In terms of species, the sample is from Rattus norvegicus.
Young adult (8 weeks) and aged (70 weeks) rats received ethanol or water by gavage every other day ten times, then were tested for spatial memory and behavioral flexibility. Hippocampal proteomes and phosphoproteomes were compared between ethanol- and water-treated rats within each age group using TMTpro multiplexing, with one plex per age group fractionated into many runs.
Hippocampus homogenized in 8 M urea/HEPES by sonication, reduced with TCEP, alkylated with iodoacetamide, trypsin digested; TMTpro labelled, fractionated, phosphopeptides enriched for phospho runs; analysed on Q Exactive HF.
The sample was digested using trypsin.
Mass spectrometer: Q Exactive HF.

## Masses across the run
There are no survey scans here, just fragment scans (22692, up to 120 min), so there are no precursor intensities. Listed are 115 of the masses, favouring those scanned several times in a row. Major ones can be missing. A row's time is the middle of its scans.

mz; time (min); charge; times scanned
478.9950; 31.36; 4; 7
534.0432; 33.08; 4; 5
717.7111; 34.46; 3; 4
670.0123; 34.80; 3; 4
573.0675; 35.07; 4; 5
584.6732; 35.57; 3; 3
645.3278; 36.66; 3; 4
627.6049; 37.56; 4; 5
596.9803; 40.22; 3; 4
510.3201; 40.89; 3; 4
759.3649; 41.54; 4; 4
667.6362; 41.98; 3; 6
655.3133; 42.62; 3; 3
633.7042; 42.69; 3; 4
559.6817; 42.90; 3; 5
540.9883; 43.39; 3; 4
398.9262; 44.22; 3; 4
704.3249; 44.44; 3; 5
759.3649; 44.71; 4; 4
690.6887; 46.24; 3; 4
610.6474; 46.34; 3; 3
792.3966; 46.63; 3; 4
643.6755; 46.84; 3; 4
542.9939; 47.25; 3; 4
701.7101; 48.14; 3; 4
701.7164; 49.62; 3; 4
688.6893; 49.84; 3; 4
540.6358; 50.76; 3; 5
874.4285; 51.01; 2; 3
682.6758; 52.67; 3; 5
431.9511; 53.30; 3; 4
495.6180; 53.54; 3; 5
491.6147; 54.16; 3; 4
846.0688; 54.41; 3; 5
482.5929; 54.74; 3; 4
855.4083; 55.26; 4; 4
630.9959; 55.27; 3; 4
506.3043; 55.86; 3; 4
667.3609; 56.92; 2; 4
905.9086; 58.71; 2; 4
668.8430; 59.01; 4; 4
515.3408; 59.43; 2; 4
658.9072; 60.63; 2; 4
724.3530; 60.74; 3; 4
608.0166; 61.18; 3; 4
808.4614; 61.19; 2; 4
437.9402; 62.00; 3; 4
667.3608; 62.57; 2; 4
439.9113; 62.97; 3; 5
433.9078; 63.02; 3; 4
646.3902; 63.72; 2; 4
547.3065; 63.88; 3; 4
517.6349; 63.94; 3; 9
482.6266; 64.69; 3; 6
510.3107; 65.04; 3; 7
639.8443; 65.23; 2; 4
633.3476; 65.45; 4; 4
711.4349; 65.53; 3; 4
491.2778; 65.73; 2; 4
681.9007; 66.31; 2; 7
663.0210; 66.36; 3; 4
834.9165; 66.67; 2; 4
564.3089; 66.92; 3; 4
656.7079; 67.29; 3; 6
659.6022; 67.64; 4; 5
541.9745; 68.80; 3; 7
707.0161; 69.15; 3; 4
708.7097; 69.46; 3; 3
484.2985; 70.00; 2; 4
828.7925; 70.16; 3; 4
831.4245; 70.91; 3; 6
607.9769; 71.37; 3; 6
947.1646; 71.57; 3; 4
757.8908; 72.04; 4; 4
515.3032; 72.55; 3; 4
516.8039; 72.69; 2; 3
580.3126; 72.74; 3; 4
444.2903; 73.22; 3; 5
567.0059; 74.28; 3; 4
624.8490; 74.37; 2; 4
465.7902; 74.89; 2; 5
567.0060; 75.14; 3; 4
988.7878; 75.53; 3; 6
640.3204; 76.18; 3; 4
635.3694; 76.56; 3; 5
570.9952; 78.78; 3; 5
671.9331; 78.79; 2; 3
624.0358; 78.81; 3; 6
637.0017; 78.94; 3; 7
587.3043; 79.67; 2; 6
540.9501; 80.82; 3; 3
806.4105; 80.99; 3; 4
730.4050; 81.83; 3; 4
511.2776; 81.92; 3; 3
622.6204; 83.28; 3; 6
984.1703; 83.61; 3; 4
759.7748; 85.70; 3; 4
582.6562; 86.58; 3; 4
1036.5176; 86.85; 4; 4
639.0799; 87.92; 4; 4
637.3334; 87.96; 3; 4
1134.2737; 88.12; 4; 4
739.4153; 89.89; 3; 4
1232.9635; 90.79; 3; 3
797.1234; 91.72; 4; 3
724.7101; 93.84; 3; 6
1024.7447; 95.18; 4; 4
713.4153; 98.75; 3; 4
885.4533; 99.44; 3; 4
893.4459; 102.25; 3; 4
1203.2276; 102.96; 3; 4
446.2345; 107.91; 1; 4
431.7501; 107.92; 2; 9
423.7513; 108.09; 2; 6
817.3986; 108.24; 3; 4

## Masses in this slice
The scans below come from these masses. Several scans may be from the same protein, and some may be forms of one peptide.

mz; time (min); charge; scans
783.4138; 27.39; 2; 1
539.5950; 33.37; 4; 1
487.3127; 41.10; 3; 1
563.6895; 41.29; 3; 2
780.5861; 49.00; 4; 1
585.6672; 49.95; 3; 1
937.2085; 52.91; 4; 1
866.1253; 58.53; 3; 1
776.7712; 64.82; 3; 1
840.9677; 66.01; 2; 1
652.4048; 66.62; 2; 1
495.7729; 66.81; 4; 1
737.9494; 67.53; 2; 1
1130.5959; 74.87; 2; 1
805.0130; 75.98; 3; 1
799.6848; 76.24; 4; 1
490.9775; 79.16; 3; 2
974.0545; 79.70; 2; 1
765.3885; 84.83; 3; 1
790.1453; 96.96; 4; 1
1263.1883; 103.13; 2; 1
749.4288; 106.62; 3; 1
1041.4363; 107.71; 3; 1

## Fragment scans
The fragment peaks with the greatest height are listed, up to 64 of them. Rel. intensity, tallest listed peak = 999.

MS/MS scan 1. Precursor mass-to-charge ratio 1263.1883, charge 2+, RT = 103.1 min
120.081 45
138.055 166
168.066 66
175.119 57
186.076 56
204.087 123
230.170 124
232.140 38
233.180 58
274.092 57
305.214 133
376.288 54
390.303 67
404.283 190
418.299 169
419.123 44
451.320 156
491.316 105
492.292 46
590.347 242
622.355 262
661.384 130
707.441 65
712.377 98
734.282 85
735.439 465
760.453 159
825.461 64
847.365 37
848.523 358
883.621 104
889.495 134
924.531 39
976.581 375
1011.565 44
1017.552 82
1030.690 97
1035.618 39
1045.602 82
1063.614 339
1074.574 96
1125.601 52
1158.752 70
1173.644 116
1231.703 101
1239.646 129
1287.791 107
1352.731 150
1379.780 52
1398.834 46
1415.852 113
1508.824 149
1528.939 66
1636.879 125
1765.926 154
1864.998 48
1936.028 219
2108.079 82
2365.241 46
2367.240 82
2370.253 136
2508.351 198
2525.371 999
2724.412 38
Peptide call: [TMTpro]-LGDAVEQGVINNSVLGYFIGR 0.99
Labelled peaks: 175.119: y1 +R, 232.140: y2 +G, 492.292: y4 +FI, 712.377: y6 +GY, 825.461: y7 +L, 924.531: y8 +V, 1011.565: y9 +S, 1125.601: y10 +N, 1239.646: y11 +N, 1352.731: y12 +I, 1508.824: y14 +GV, 1636.879: y15 +Q, 1765.926: y16 +E, 1864.998: y17 +V, 1936.028: y18 +A, 2108.079: y20 +GD, 418.299: b1 +[TMTpro]-L, 590.347: b3 +GD, 661.384: b4 +A, 760.453: b5 +V, 889.495: b6 +E, 1017.552: b7 +Q, 1074.574: b8 +G, 1173.644: b9 +V, 390.303: a1, 2525.371: prec, 120.081: immonium F, 305.214: intact tag

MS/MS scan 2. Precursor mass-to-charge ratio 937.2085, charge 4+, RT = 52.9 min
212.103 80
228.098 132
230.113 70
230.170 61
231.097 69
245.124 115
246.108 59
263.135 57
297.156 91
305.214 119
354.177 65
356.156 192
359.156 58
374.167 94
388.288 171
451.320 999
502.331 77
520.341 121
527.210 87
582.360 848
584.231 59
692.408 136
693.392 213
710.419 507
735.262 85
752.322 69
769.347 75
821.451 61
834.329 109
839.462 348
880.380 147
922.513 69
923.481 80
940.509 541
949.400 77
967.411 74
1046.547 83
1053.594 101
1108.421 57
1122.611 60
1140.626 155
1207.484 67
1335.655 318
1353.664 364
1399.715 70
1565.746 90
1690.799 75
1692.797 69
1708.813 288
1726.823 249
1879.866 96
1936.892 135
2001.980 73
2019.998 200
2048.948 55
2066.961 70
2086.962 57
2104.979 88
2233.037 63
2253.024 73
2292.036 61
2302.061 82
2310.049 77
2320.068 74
Peptide call: SGTQPSSC[Carbamidomethyl]SSEVSK[TMTpro]PDGAGEGPAQSLTEQMK[TMTpro] 0.99
Labelled peaks: 451.320: y1 +K[TMTpro], 582.360: y2 +M, 710.419: y3 +Q, 839.462: y4 +E, 940.509: y5 +T, 1053.594: y6 +L, 1140.626: y7 +S, 2019.998: y17, 246.108: b3 +SGT, 374.167: b4 +Q, 1108.421: b11, 1207.484: b12 +V, 1726.823: b14 +SK[TMTpro], 2066.961: b18, 2253.024: b20 +GE, 2310.049: b21 +G, 692.408: y3-H2O, 693.392: y3-NH3, 821.451: y4-H2O, 923.481: y5-NH3, 1122.611: y7-H2O, 2001.980: y17-H2O, 228.098: b3-H2O, 356.156: b4-H2O, 1708.813: b14-H2O, 2048.948: b18-H2O, 2292.036: b21-H2O, 212.103: int. TQ-H2O, 230.113: int. TQ, 231.097: int. TE, 297.156: int. PAQ, 354.177: int. GPAQ, 359.156: int. TEQ, 502.331: int. SK[TMTpro]-H2O, 520.341: int. SK[TMTpro], 527.210: int. PDGAGE, 305.214: intact tag

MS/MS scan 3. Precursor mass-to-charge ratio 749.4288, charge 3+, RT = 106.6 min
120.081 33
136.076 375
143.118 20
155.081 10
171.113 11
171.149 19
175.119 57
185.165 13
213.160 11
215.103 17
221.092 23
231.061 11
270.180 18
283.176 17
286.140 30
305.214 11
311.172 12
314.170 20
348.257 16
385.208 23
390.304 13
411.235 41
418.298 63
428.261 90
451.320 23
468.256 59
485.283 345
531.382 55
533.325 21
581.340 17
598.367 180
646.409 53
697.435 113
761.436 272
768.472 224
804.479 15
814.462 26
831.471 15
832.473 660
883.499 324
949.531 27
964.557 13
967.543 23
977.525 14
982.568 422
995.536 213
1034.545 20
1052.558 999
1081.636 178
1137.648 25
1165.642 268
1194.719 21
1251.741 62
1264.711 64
Peptide call: [TMTpro]-LIDDAYGLVVDAVLGPGVR 0.99
Labelled peaks: 175.119: y1 +R, 428.261: y4 +PGV, 485.283: y5 +G, 598.367: y6 +L, 697.435: y7 +V, 768.472: y8 +A, 883.499: y9 +D, 982.568: y10 +V, 1081.636: y11 +V, 1194.719: y12 +L, 1251.741: y13 +G, 418.298: b1 +[TMTpro]-L, 531.382: b2 +I, 646.409: b3 +D, 761.436: b4 +D, 832.473: b5 +A, 995.536: b6 +Y, 1052.558: b7 +G, 1165.642: b8 +L, 1264.711: b9 +V, 411.235: y4-NH3, 468.256: y5-NH3, 581.340: y6-NH3, 964.557: y10-H2O, 814.462: b5-H2O, 977.525: b6-H2O, 1034.545: b7-H2O, 390.304: a1, 804.479: a5, 967.543: a6, 1137.648: a8, 143.118: int. GL-CO, 155.081: int. GP, 171.113: int. GL, 185.165: int. LV-CO, 213.160: int. LV, 215.103: int. VD, 221.092: int. YG, 231.061: int. DD, 270.180: int. GLV, 286.140: int. VDA, 311.172: int. GPGV, 314.170: int. VVD, 385.208: int. VVDA, 136.076: immonium Y, 305.214: intact tag

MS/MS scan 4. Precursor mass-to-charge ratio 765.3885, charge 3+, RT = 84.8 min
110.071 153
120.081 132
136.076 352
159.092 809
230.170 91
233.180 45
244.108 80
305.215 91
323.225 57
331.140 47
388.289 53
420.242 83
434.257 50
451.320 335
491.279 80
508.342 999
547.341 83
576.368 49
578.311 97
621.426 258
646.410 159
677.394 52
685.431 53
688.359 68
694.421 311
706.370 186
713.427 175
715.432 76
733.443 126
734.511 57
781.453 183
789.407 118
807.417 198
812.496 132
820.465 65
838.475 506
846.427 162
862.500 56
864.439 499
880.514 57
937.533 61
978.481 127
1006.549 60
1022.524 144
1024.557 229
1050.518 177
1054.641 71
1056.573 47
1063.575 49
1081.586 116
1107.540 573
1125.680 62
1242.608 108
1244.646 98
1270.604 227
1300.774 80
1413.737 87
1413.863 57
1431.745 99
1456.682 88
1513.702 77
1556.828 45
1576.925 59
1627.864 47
Peptide call: [TMTpro]-DASQTGWGYWGSWGK[TMTpro] 0.99
Labelled peaks: 451.320: y1 +K[TMTpro], 508.342: y2 +G, 694.421: y3 +W, 781.453: y4 +S, 838.475: y5 +G, 1024.557: y6 +W, 1244.646: y8 +GY, 420.242: b1 +[TMTpro]-D, 491.279: b2 +A, 578.311: b3 +S, 706.370: b4 +Q, 807.417: b5 +T, 864.439: b6 +G, 1050.518: b7 +W, 1107.540: b8 +G, 1270.604: b9 +Y, 1456.682: b10 +W, 1513.702: b11 +G, 677.394: y3-NH3, 820.465: y5-H2O, 1006.549: y6-H2O, 688.359: b4-H2O, 789.407: b5-H2O, 846.427: b6-H2O, 1022.524: a7, 1242.608: a9, 244.108: int. GW, 331.140: int. WGS, 136.076: immonium Y, 159.092: immonium W, 305.215: intact tag
Apparently also in the isolation window: [TMTpro]-EIVSFGSGYGGNSLLGK[TMTpro] (3+), giving 547.341: b2, 621.426: y3, 646.410: b3, 733.443: b4, 734.511: y4, 880.514: b5, 937.533: b6, 1081.586: b8

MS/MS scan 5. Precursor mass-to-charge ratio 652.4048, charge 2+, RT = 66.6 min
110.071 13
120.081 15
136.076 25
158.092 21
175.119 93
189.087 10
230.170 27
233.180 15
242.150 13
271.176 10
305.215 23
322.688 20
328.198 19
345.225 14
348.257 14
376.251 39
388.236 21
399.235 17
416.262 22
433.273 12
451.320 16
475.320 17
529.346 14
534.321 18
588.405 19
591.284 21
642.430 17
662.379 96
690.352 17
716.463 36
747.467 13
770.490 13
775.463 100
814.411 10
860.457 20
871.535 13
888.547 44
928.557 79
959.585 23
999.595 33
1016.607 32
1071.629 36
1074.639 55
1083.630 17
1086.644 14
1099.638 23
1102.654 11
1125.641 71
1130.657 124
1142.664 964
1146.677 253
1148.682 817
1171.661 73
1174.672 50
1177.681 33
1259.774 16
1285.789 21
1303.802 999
Peptide call: [TMTpro]-AGTQLLAGLR 0.99
Labelled peaks: 175.119: y1 +R, 345.225: y3 +GL, 416.262: y4 +A, 529.346: y5 +L, 642.430: y6 +L, 770.490: y7 +Q, 871.535: y8 +T, 928.557: y9 +G, 376.251: b1 +[TMTpro]-A, 433.273: b2 +G, 534.321: b3 +T, 662.379: b4 +Q, 775.463: b5 +L, 888.547: b6 +L, 959.585: b7 +A, 1016.607: b8 +G, 158.092: y1-NH3, 271.176: y2-NH3, 328.198: y3-NH3, 399.235: y4-NH3, 348.257: a1, 747.467: a5, 1303.802: prec, 305.215: intact tag
Apparently also in the isolation window: [TMTpro]-LGLQYSQGLVSGSNAR (3+), giving 475.320: b2, 588.405: b3, 591.284: y6, 690.352: y7, 716.463: b4, 860.457: y9

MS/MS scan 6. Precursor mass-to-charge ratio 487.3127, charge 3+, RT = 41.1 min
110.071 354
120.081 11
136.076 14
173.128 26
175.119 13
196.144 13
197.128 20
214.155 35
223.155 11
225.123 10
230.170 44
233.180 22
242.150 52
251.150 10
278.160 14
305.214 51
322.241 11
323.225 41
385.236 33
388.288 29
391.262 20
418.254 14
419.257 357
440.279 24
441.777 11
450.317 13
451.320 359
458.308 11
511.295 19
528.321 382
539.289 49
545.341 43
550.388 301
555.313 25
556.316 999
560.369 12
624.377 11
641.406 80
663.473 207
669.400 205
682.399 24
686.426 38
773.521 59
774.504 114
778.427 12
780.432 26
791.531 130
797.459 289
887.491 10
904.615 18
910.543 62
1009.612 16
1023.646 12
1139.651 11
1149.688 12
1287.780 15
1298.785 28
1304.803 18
Peptide call: [TMTpro]-NHIQLVK[TMTpro] 0.99
Labelled peaks: 451.320: y1 +K[TMTpro], 550.388: y2 +V, 663.473: y3 +L, 791.531: y4 +Q, 904.615: y5 +I, 419.257: b1 +[TMTpro]-N, 556.316: b2 +H, 669.400: b3 +I, 797.459: b4 +Q, 910.543: b5 +L, 1009.612: b6 +V, 773.521: y4-H2O, 774.504: y4-NH3, 539.289: b2-NH3, 780.432: b4-NH3, 391.262: a1, 528.321: a2, 641.406: a3, 214.155: int. IQ-CO, 223.155: int. HI-CO, 242.150: int. IQ, 251.150: int. HI, 110.071: immonium H, 305.214: intact tag

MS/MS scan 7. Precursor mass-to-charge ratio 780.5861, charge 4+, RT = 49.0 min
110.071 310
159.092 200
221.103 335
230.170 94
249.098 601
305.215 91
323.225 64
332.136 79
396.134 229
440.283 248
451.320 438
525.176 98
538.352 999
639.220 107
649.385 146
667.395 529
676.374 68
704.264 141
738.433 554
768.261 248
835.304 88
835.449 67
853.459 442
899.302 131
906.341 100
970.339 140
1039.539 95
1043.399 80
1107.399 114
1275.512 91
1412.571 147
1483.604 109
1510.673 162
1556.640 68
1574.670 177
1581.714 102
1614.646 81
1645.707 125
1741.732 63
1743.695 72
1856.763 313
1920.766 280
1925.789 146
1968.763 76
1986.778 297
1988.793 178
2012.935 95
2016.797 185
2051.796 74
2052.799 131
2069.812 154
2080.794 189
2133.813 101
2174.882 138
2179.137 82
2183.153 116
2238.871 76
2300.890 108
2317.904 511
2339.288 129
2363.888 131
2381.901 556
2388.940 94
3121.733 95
Peptide call: [TMTpro]-QHM[Oxidation]EN[Ammonia-loss]EMAHYAC[Carbamidomethyl]DC[Carbamidomethyl]WDAESK[TMTpro] 0.35; or [TMTpro]-QHMEN[Ammonia-loss]EM[Oxidation]AHYAC[Carbamidomethyl]DC[Carbamidomethyl]WDAESK[TMTpro] 0.20; or [TMTpro]-Q[Ammonia-loss]HM[Oxidation]ENEMAHYAC[Carbamidomethyl]DC[Carbamidomethyl]WDAESK[TMTpro] 0.10; or something else 0.35
The peaks do not settle the modification site.
Labelled peaks (first sequence): 451.320: y1 +K[TMTpro], 538.352: y2 +S, 667.395: y3 +E, 738.433: y4 +A, 853.459: y5 +D, 1039.539: y6 +W, 1275.512: y18++, 1574.670: b10, 1645.707: b11 +A, 1920.766: b13 +C[Carbamidomethyl]D, 2080.794: b14 +C[Carbamidomethyl], 2381.901: b16 +WD, 649.385: y3-H2O, 835.449: y5-H2O, 1510.673: b10-CH4SO, 1581.714: b11-CH4SO, 1741.732: b12-CH4SO, 1856.763: b13-CH4SO, 2016.797: b14-CH4SO, 2317.904: b16-CH4SO, 2363.888: b16-H2O, 2388.940: b17-CH4SO, 2052.799: a14, 110.071: immonium H, 159.092: immonium W, 305.215: intact tag

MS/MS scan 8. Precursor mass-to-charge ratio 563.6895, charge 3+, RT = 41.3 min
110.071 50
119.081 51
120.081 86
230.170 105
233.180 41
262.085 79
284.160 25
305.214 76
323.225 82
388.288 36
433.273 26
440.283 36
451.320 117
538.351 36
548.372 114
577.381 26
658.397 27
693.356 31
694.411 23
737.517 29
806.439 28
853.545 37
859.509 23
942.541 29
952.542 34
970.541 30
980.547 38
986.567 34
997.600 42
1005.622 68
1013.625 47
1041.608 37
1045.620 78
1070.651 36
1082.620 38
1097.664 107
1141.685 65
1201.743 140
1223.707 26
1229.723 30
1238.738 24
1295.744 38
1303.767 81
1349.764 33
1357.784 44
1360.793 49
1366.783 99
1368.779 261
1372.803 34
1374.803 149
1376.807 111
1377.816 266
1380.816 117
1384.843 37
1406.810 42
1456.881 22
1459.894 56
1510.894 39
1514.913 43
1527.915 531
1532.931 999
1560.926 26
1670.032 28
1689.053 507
Peptide call: [TMTpro]-K[TMTpro]EFGAPK[TMTpro] 0.90
Labelled peaks: 451.320: y1 +K[TMTpro], 548.372: y2 +P, 952.542: y6, 737.517: b1 +[TMTpro]-K[TMTpro], 1013.625: b3 +EF, 1070.651: b4 +G, 1141.685: b5 +A, 1238.738: b6 +P, 1689.053: prec, 120.081: immonium F, 305.214: intact tag

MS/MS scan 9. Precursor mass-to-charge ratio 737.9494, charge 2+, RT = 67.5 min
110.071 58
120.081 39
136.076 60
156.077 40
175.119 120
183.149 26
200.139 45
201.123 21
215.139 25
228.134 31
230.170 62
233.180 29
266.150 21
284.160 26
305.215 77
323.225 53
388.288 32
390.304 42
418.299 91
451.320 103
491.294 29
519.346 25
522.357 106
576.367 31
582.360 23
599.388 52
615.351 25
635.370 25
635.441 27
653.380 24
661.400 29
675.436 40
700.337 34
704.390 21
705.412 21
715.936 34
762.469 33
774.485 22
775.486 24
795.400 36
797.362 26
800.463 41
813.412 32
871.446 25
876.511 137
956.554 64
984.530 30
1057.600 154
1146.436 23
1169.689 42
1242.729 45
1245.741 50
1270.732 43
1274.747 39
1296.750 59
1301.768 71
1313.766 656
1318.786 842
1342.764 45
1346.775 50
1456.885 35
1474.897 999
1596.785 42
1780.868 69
Peptide call: [TMTpro]-LTGVSNPITIR 0.99
Labelled peaks: 175.119: y1 +R, 599.388: y5, 800.463: y7 +SN, 956.554: y9 +GV, 1057.600: y10 +T, 418.299: b1 +[TMTpro]-L, 519.346: b2 +T, 576.367: b3 +G, 675.436: b4 +V, 762.469: b5 +S, 876.511: b6 +N, 582.360: y5-NH3, 1169.689: b9-H2O, 390.304: a1, 1474.897: prec, 305.215: intact tag

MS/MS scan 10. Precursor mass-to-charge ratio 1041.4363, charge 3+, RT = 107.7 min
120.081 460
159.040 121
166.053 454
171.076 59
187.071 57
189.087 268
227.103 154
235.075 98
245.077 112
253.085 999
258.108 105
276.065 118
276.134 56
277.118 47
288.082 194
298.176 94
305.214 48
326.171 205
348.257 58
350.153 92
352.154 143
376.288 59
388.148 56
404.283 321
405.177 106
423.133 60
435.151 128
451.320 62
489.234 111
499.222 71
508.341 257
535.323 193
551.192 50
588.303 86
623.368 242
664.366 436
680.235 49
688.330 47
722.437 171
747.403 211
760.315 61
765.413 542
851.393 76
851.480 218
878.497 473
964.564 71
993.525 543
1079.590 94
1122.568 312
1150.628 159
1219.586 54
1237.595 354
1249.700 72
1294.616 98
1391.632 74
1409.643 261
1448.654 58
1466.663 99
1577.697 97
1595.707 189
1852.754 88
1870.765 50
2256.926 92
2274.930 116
Peptide call: [TMTpro]-VMETLDEDGDGEC[Carbamidomethyl]DFQEFMAFVSM[Oxidation] 0.99
Labelled peaks: 166.053: y1 +M[Oxidation], 253.085: y2 +S, 352.154: y3 +V, 499.222: y4 +F, 404.283: b1 +[TMTpro]-V, 535.323: b2 +M, 664.366: b3 +E, 765.413: b4 +T, 878.497: b5 +L, 993.525: b6 +D, 1122.568: b7 +E, 1237.595: b8 +D, 1294.616: b9 +G, 1409.643: b10 +D, 1466.663: b11 +G, 1595.707: b12 +E, 1870.765: b14 +C[Carbamidomethyl]D, 2274.930: b17 +FQE, 189.087: y2-CH4SO, 235.075: y2-H2O, 747.403: b4-H2O, 1219.586: b8-H2O, 1391.632: b10-H2O, 1448.654: b11-H2O, 1577.697: b12-H2O, 1852.754: b14-H2O, 2256.926: b17-H2O, 376.288: a1, 187.071: int. GE, 245.077: int. DE, 258.108: int. QE, 276.065: int. C[Carbamidomethyl]D, 276.134: int. FQ, 277.118: int. EF, 288.082: int. DGD, 350.153: int. FMA, 405.177: int. FQE, 423.133: int. C[Carbamidomethyl]DF, 551.192: int. C[Carbamidomethyl]DFQ, 120.081: immonium F, 305.214: intact tag

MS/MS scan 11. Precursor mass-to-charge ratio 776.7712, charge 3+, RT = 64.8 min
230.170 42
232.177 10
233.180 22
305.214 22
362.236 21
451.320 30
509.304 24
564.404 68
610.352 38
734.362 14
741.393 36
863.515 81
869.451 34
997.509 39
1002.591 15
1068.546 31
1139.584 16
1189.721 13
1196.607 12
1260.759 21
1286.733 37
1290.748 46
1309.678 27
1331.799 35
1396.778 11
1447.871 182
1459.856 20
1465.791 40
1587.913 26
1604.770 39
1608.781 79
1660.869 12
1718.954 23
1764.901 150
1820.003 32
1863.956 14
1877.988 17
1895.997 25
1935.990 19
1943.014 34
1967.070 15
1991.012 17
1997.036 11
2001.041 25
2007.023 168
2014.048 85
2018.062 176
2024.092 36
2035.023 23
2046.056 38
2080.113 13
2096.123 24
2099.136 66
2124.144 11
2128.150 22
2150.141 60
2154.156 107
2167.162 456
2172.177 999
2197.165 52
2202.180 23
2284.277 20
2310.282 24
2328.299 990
Peptide call: [TMTpro]-GFTMQQAAGLRPSDLK[TMTpro] 0.99
Labelled peaks: 451.320: y1 +K[TMTpro], 564.404: y2 +L, 863.515: y5 +PSD, 1189.721: y8 +GLR, 1260.759: y9 +A, 1331.799: y10 +A, 1459.856: y11 +Q, 1587.913: y12 +Q, 1718.954: y13 +M, 1820.003: y14 +T, 1967.070: y15 +F, 362.236: b1 +[TMTpro]-G, 509.304: b2 +F, 610.352: b3 +T, 741.393: b4 +M, 869.451: b5 +Q, 997.509: b6 +Q, 1068.546: b7 +A, 1139.584: b8 +A, 1196.607: b9 +G, 1309.678: b10 +L, 1465.791: b11 +R, 1764.901: b14 +PSD, 1877.988: b15 +L, 1002.591: y6-NH3, 2328.299: prec, 305.214: intact tag

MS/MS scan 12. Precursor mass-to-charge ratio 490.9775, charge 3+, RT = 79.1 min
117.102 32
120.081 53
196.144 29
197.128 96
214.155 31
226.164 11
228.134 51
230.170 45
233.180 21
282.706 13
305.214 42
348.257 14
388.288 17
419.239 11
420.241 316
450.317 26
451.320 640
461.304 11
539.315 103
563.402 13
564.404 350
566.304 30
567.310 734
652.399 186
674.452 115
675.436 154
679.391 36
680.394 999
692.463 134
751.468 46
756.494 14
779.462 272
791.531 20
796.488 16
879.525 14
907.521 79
Peptide call: [TMTpro]-DFLVQIK[TMTpro] 0.99
Labelled peaks: 451.320: y1 +K[TMTpro], 226.164: y1++, 564.404: y2 +I, 282.706: y2++, 692.463: y3 +Q, 791.531: y4 +V, 420.241: b1 +[TMTpro]-D, 567.310: b2 +F, 680.394: b3 +L, 779.462: b4 +V, 907.521: b5 +Q, 674.452: y3-H2O, 675.436: y3-NH3, 539.315: a2, 652.399: a3, 751.468: a4, 879.525: a5, 228.134: int. VQ, 120.081: immonium F, 305.214: intact tag

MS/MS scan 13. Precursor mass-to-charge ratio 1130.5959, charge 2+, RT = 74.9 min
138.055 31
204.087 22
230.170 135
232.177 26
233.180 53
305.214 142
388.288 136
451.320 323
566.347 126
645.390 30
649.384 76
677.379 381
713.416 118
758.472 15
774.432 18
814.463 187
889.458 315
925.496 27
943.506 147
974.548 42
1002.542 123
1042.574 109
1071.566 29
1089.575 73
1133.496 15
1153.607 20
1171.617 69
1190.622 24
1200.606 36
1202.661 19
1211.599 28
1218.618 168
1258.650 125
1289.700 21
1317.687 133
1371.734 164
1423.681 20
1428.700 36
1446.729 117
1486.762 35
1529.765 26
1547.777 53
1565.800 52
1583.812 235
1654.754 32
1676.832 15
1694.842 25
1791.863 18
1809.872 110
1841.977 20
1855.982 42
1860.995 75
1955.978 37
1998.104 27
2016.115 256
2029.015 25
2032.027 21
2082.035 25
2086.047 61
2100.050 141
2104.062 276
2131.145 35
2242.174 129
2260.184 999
Peptide call: [Acetyl]-SDK[TMTpro]PDLSEVETFDK[TMTpro] 0.99
Labelled peaks: 451.320: y1 +K[TMTpro], 566.347: y2 +D, 713.416: y3 +F, 814.463: y4 +T, 943.506: y5 +E, 1042.574: y6 +V, 1171.617: y7 +E, 1258.650: y8 +S, 1371.734: y9 +L, 1486.762: y10 +D, 1583.812: y11 +P, 2016.115: y12 +K[TMTpro], 2131.145: y13 +D, 677.379: b3 +[Acetyl]-SDK[TMTpro], 774.432: b4 +P, 889.458: b5 +D, 1002.542: b6 +L, 1089.575: b7 +S, 1218.618: b8 +E, 1317.687: b9 +V, 1446.729: b10 +E, 1547.777: b11 +T, 1694.842: b12 +F, 1809.872: b13 +D, 925.496: y5-H2O, 1153.607: y7-H2O, 1565.800: y11-H2O, 1998.104: y12-H2O, 1071.566: b7-H2O, 1200.606: b8-H2O, 1529.765: b11-H2O, 1676.832: b12-H2O, 1791.863: b13-H2O, 649.384: a3, 974.548: a6, 1190.622: a8, 1289.700: a9, 2260.184: prec, 645.390: int. DK[TMTpro]P, 758.472: int. K[TMTpro]PDL, 305.214: intact tag

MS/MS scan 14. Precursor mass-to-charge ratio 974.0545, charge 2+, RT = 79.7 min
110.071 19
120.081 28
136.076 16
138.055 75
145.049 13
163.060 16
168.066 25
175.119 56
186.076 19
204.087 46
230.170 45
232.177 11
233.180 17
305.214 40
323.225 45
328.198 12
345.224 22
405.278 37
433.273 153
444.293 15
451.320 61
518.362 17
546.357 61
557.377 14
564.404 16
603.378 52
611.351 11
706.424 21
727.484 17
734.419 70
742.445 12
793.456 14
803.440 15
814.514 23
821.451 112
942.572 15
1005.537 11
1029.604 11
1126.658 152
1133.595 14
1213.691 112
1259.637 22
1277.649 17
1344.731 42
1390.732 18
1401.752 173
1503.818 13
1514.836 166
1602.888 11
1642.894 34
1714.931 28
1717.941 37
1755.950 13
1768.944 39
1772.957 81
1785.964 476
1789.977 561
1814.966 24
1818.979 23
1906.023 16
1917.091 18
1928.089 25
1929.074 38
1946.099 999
Peptide call: [TMTpro]-QLGMSPSQSGLLVGIR 0.99
Labelled peaks: 175.119: y1 +R, 345.224: y3 +GI, 444.293: y4 +V, 557.377: y5 +L, 727.484: y7 +GL, 814.514: y8 +S, 942.572: y9 +Q, 1029.604: y10 +S, 1126.658: y11 +P, 1213.691: y12 +S, 1344.731: y13 +M, 1401.752: y14 +G, 1514.836: y15 +L, 433.273: b1 +[TMTpro]-Q, 546.357: b2 +L, 603.378: b3 +G, 734.419: b4 +M, 821.451: b5 +S, 1005.537: b7 +PS, 1133.595: b8 +Q, 1277.649: b10 +SG, 1390.732: b11 +L, 1503.818: b12 +L, 1602.888: b13 +V, 328.198: y3-NH3, 803.440: b5-H2O, 1259.637: b10-H2O, 1755.950: b15-NH3, 405.278: a1, 518.362: a2, 706.424: a4, 793.456: a5, 305.214: intact tag

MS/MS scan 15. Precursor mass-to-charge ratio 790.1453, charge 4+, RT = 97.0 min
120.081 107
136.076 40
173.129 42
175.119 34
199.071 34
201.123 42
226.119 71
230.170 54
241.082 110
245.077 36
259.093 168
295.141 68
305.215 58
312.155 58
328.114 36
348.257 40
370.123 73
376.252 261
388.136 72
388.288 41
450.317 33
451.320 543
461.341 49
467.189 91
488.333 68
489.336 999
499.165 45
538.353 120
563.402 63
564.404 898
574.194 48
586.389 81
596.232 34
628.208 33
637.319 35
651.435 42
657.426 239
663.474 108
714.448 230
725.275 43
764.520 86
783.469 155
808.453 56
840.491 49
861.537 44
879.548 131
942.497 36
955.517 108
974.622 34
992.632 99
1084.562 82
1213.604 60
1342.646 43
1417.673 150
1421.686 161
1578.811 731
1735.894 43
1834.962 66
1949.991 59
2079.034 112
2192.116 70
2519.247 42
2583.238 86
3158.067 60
Peptide call: unidentified

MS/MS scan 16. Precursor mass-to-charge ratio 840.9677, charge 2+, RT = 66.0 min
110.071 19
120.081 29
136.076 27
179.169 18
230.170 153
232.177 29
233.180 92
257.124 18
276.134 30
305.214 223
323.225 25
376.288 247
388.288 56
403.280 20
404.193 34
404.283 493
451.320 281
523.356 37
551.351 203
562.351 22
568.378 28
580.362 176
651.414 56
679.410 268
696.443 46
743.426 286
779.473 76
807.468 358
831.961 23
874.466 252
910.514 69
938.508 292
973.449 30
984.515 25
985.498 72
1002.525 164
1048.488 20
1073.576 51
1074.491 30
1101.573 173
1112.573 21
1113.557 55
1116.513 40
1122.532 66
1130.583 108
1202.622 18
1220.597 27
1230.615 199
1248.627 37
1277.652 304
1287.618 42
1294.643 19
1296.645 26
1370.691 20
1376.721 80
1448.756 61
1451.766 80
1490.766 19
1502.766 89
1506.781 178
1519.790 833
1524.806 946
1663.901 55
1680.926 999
Peptide call: [TMTpro]-VFQQMYEK[TMTpro] 0.99
Labelled peaks: 451.320: y1 +K[TMTpro], 580.362: y2 +E, 743.426: y3 +Y, 874.466: y4 +M, 1002.525: y5 +Q, 1130.583: y6 +Q, 1277.652: y7 +F, 404.283: b1 +[TMTpro]-V, 551.351: b2 +F, 679.410: b3 +Q, 807.468: b4 +Q, 938.508: b5 +M, 1101.573: b6 +Y, 1230.615: b7 +E, 562.351: y2-H2O, 984.515: y5-H2O, 985.498: y5-NH3, 1112.573: y6-H2O, 1113.557: y6-NH3, 376.288: a1, 523.356: a2, 651.414: a3, 779.473: a4, 910.514: a5, 1073.576: a6, 1202.622: a7, 831.961: prec-H2O++, 1680.926: prec, 257.124: int. QQ, 276.134: int. FQ, 404.193: int. FQQ, 120.081: immonium F, 136.076: immonium Y, 305.214: intact tag

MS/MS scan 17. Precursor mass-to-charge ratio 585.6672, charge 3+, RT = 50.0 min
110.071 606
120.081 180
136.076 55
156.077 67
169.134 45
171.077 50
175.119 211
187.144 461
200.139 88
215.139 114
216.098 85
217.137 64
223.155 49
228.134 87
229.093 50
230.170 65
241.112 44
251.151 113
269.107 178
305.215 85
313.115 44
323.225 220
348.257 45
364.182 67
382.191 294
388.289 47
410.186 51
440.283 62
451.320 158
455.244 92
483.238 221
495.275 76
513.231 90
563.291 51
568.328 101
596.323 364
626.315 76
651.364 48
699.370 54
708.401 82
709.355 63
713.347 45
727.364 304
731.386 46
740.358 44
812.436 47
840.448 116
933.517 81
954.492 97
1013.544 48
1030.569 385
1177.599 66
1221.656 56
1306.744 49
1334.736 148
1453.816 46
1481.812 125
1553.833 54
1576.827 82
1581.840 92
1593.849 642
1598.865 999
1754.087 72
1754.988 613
Peptide call: [TMTpro]-YTRPPNTSLFVR 0.99
Labelled peaks: 175.119: y1 +R, 933.517: y8, 1030.569: y9 +P, 1221.656: b8, 1334.736: b9 +L, 1481.812: b10 +F, 1013.544: y9-NH3, 708.401: b3-NH3, 440.283: a1, 1306.744: a9, 1453.816: a10, 1754.988: prec, 120.081: immonium F, 136.076: immonium Y, 305.215: intact tag

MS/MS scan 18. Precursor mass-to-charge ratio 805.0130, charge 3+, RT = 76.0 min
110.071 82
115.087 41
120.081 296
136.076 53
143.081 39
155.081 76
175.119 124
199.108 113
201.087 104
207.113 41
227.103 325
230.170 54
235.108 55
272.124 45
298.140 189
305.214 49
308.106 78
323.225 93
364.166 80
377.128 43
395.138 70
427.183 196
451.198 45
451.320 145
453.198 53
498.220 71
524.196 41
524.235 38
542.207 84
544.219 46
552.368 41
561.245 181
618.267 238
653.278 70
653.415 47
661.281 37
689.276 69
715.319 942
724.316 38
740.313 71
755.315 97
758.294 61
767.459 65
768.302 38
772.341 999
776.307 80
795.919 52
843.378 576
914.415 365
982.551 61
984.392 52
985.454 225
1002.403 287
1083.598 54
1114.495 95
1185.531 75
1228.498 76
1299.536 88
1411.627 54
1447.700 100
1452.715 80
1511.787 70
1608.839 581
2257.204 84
Peptide call: FSFC[Carbamidomethyl]FSPEPEAEAAAGPGPC[Carbamidomethyl]ER 0.99
Labelled peaks: 175.119: y1 +R, 561.245: y4 +PC[Carbamidomethyl]E, 618.267: y5 +G, 715.319: y6 +P, 772.341: y7 +G, 843.378: y8 +A, 914.415: y9 +A, 985.454: y10 +A, 1114.495: y11 +E, 1185.531: y12 +A, 1411.627: y14 +PE, 235.108: b2 +FS, 542.207: b4 +FC[Carbamidomethyl], 689.276: b5 +F, 776.307: b6 +S, 1002.403: b8 +PE, 1228.498: b10 +PE, 1299.536: b11 +A, 544.219: y4-NH3, 272.124: y4-H2O++, 755.315: y7-NH3, 364.166: b3-H2O, 524.196: b4-H2O, 758.294: b6-H2O, 984.392: b8-H2O, 207.113: a2, 661.281: a5, 115.087: int. AA-CO, 143.081: int. AA, 155.081: int. GP, 199.108: int. PE-CO, 201.087: int. EA, 227.103: int. PE, 298.140: int. PEA, 308.106: int. FC[Carbamidomethyl], 377.128: int. SFC[Carbamidomethyl]-H2O, 395.138: int. SFC[Carbamidomethyl], 427.183: int. EPEA, 453.198: int. PEPE, 498.220: int. PEAEA, 524.235: int. PEPEA, 653.278: int. PEPEAE, 120.081: immonium F

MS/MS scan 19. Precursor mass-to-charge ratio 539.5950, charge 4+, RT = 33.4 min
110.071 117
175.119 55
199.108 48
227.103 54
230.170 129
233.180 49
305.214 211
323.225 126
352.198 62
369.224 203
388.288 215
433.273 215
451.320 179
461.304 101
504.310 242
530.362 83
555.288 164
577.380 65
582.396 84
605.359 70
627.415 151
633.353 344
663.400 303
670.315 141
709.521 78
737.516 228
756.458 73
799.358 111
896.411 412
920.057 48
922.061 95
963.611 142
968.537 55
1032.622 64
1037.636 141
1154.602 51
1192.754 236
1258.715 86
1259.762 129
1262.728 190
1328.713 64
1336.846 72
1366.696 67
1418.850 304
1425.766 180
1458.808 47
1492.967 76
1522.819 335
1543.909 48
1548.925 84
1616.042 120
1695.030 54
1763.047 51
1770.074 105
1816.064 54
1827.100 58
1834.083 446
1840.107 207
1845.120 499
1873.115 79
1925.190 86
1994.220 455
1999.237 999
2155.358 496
Peptide call: [TMTpro]-K[TMTpro]PEPK[TMTpro]PDK[TMTpro] 0.90
Labelled peaks: 451.320: y1 +K[TMTpro], 663.400: y3 +PD, 1192.754: y5 +PK[TMTpro], 1418.850: y7 +PE, 737.516: b1 +[TMTpro]-K[TMTpro], 963.611: b3 +PE, 1492.967: b5 +PK[TMTpro], 709.521: a1, 2155.358: prec, 305.214: intact tag

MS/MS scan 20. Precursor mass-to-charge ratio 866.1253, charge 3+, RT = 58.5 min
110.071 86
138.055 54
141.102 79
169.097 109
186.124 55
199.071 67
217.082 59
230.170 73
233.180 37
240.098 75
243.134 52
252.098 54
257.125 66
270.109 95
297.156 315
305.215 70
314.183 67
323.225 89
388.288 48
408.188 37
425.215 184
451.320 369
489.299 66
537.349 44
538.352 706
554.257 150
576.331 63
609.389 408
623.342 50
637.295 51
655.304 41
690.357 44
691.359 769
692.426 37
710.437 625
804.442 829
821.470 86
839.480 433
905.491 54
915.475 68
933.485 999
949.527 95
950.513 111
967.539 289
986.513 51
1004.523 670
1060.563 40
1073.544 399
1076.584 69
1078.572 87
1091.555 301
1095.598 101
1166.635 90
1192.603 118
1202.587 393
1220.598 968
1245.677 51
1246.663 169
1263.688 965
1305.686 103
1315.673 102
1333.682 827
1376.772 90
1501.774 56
Peptide call: [TMTpro]-PSSDLEASELPAQQETASK[TMTpro] 0.99
Labelled peaks: 451.320: y1 +K[TMTpro], 538.352: y2 +S, 609.389: y3 +A, 710.437: y4 +T, 839.480: y5 +E, 967.539: y6 +Q, 1095.598: y7 +Q, 1166.635: y8 +A, 1263.688: y9 +P, 1376.772: y10 +L, 489.299: b2 +[TMTpro]-PS, 576.331: b3 +S, 691.359: b4 +D, 804.442: b5 +L, 933.485: b6 +E, 1004.523: b7 +A, 1091.555: b8 +S, 1220.598: b9 +E, 1333.682: b10 +L, 1501.774: b12 +PA, 692.426: y4-H2O, 821.470: y5-H2O, 949.527: y6-H2O, 950.513: y6-NH3, 1078.572: y7-NH3, 1245.677: y9-H2O, 1246.663: y9-NH3, 623.342: y9-H2O++, 915.475: b6-H2O, 986.513: b7-H2O, 1073.544: b8-H2O, 1202.587: b9-H2O, 1315.673: b10-H2O, 905.491: a6, 1192.603: a9, 1305.686: a10, 141.102: int. PA-CO, 169.097: int. PA, 199.071: int. SE-H2O, 217.082: int. SE, 243.134: int. LE, 257.125: int. QQ, 297.156: int. PAQ, 425.215: int. PAQQ, 554.257: int. PAQQE, 655.304: int. PAQQET, 305.215: intact tag

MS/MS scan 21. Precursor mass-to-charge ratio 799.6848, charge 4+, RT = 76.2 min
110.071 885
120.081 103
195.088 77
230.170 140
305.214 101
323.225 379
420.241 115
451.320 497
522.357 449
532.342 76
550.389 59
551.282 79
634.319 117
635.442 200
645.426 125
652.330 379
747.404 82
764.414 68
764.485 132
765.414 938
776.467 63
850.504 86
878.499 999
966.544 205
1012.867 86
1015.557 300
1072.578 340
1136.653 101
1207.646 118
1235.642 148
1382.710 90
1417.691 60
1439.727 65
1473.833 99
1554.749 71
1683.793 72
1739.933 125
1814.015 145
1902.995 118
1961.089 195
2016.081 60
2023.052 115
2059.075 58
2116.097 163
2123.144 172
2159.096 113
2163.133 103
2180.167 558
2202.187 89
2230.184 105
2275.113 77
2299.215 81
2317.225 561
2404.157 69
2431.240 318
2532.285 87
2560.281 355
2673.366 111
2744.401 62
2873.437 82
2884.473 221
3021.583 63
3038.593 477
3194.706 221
Peptide call: not identified

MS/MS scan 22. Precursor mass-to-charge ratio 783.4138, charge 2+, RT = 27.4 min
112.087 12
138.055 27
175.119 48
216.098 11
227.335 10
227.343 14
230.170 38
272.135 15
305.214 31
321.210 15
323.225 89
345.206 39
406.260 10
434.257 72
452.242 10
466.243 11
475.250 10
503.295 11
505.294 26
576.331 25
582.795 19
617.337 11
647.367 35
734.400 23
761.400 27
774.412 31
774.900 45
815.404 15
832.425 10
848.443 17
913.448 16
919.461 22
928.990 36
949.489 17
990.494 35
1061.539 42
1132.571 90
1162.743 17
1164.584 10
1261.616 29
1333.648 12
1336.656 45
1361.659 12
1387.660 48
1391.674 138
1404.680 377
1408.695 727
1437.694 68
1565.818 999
Peptide call: [TMTpro]-EAAASNTNTLNR 0.99
Labelled peaks: 175.119: y1 +R, 503.295: y4 +TLN, 617.337: y5 +N, 832.425: y7 +NT, 919.461: y8 +S, 990.494: y9 +A, 1061.539: y10 +A, 1132.571: y11 +A, 434.257: b1 +[TMTpro]-E, 505.294: b2 +A, 576.331: b3 +A, 647.367: b4 +A, 734.400: b5 +S, 848.443: b6 +N, 949.489: b7 +T, 1164.584: b9 +NT, 272.135: y2-NH3, 815.404: y7-NH3, 406.260: a1, 774.412: prec-H2O++, 774.900: prec-NH3++, 1565.818: prec, 112.087: immonium R-NH3, 305.214: intact tag

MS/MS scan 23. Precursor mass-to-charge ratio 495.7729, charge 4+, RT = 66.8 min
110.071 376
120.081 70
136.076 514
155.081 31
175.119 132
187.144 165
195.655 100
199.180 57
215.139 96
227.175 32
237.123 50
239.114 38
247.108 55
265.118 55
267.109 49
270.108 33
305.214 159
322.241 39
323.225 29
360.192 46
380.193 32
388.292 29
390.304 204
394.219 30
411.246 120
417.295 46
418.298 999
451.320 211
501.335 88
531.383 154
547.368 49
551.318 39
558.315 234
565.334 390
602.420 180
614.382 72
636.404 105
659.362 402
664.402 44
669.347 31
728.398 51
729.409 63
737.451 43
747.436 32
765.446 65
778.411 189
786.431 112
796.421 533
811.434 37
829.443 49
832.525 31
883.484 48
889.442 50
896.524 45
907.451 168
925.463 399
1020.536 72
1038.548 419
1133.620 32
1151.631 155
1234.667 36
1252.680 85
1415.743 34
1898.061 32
Peptide call: [TMTpro]-IM[Oxidation]YTILEHTFHVR 0.99
Labelled peaks: 175.119: y1 +R, 411.246: y3 +HV, 558.315: y4 +F, 659.362: y5 +T, 796.421: y6 +H, 925.463: y7 +E, 1038.548: y8 +L, 1151.631: y9 +I, 1252.680: y10 +T, 1415.743: y11 +Y, 418.298: b1 +[TMTpro]-I, 565.334: b2 +M[Oxidation], 728.398: b3 +Y, 829.443: b4 +T, 394.219: y3-NH3, 778.411: y6-H2O, 907.451: y7-H2O, 1020.536: y8-H2O, 1133.620: y9-H2O, 1234.667: y10-H2O, 501.335: b2-CH4SO, 664.402: b3-CH4SO, 765.446: b4-CH4SO, 811.434: b4-H2O, 390.304: a1, 187.144: int. TI-CO, 199.180: int. IL-CO, 215.139: int. TI, 227.175: int. IL, 237.123: int. YT-CO, 239.114: int. HT, 247.108: int. YT-H2O, 265.118: int. YT, 267.109: int. EH, 380.193: int. LEH, 110.071: immonium H, 120.081: immonium F, 136.076: immonium Y, 305.214: intact tag

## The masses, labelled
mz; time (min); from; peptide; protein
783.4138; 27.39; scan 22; [TMTpro]-EAAASNTNTLNR; Cacng8
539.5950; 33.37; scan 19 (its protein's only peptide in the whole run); [TMTpro]-K[TMTpro]PEPK[TMTpro]PDK[TMTpro]; Sh3pxd2b (rests on one peptide)
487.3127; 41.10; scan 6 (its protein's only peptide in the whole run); [TMTpro]-NHIQLVK[TMTpro]; Diablol1 (rests on one peptide)
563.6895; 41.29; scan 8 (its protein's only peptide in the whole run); [TMTpro]-K[TMTpro]EFGAPK[TMTpro]; Synj1 (rests on one peptide)
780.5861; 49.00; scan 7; [TMTpro]-QHM[Oxidation]EN[Ammonia-loss]EMAHYAC[Carbamidomethyl]DC[Carbamidomethyl]WDAESK[TMTpro] (only a guess); Gars1, if the peptide is right
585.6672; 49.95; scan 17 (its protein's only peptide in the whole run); [TMTpro]-YTRPPNTSLFVR; Srsf12 (rests on one peptide)
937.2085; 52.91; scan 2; SGTQPSSC[Carbamidomethyl]SSEVSK[TMTpro]PDGAGEGPAQSLTEQMK[TMTpro]; Sqstm1 (or a close relative)
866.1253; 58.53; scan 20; [TMTpro]-PSSDLEASELPAQQETASK[TMTpro]; Fam114a2
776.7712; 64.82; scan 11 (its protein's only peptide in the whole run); [TMTpro]-GFTMQQAAGLRPSDLK[TMTpro]; Rlbp1 (rests on one peptide)
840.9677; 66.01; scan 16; [TMTpro]-VFQQMYEK[TMTpro]; Iars2
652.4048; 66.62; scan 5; [TMTpro]-AGTQLLAGLR; Itgav
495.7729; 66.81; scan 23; [TMTpro]-IM[Oxidation]YTILEHTFHVR; Gars1
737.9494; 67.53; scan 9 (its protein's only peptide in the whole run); [TMTpro]-LTGVSNPITIR; Olfm2 (rests on one peptide)
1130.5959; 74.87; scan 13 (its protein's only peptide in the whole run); [Acetyl]-SDK[TMTpro]PDLSEVETFDK[TMTpro]; Tmsb15b2 (rests on one peptide)
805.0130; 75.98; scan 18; FSFC[Carbamidomethyl]FSPEPEAEAAAGPGPC[Carbamidomethyl]ER; Sqstm1 (or a close relative)
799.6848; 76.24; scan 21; unlabelled; -
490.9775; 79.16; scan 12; [TMTpro]-DFLVQIK[TMTpro]; Xpo1
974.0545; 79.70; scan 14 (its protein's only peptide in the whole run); [TMTpro]-QLGMSPSQSGLLVGIR; Mfsd6 (rests on one peptide)
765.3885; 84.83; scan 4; [TMTpro]-DASQTGWGYWGSWGK[TMTpro]; Fam114a2
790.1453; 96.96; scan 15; unlabelled; -
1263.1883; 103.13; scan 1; [TMTpro]-LGDAVEQGVINNSVLGYFIGR; Gars1
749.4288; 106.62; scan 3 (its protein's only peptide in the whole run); [TMTpro]-LIDDAYGLVVDAVLGPGVR; Yjefn3 (rests on one peptide)
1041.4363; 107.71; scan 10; [TMTpro]-VMETLDEDGDGEC[Carbamidomethyl]DFQEFMAFVSM[Oxidation]; S100b

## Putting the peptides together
- Scans 1 and 23: 2 peptides of Glycine--tRNA ligase (Gars1, Q5I0G4). These scans cover residues 381-401 and 573-585 of its 728 residues. Scan 7 may belong here too.
- Scans 2 and 18: 2 peptides of Isoform 2 of Sequestosome-1 (Sqstm1, O08623-2). These scans cover residues 23-44 and 254-284 of its 412 residues. Each could also come from a close relative.
- Scans 4 and 20: 2 peptides of Family with sequence similarity 114, member A2 (Fam114a2, A0ABK0LAK6). These scans cover residues 56-89 of its 499 residues.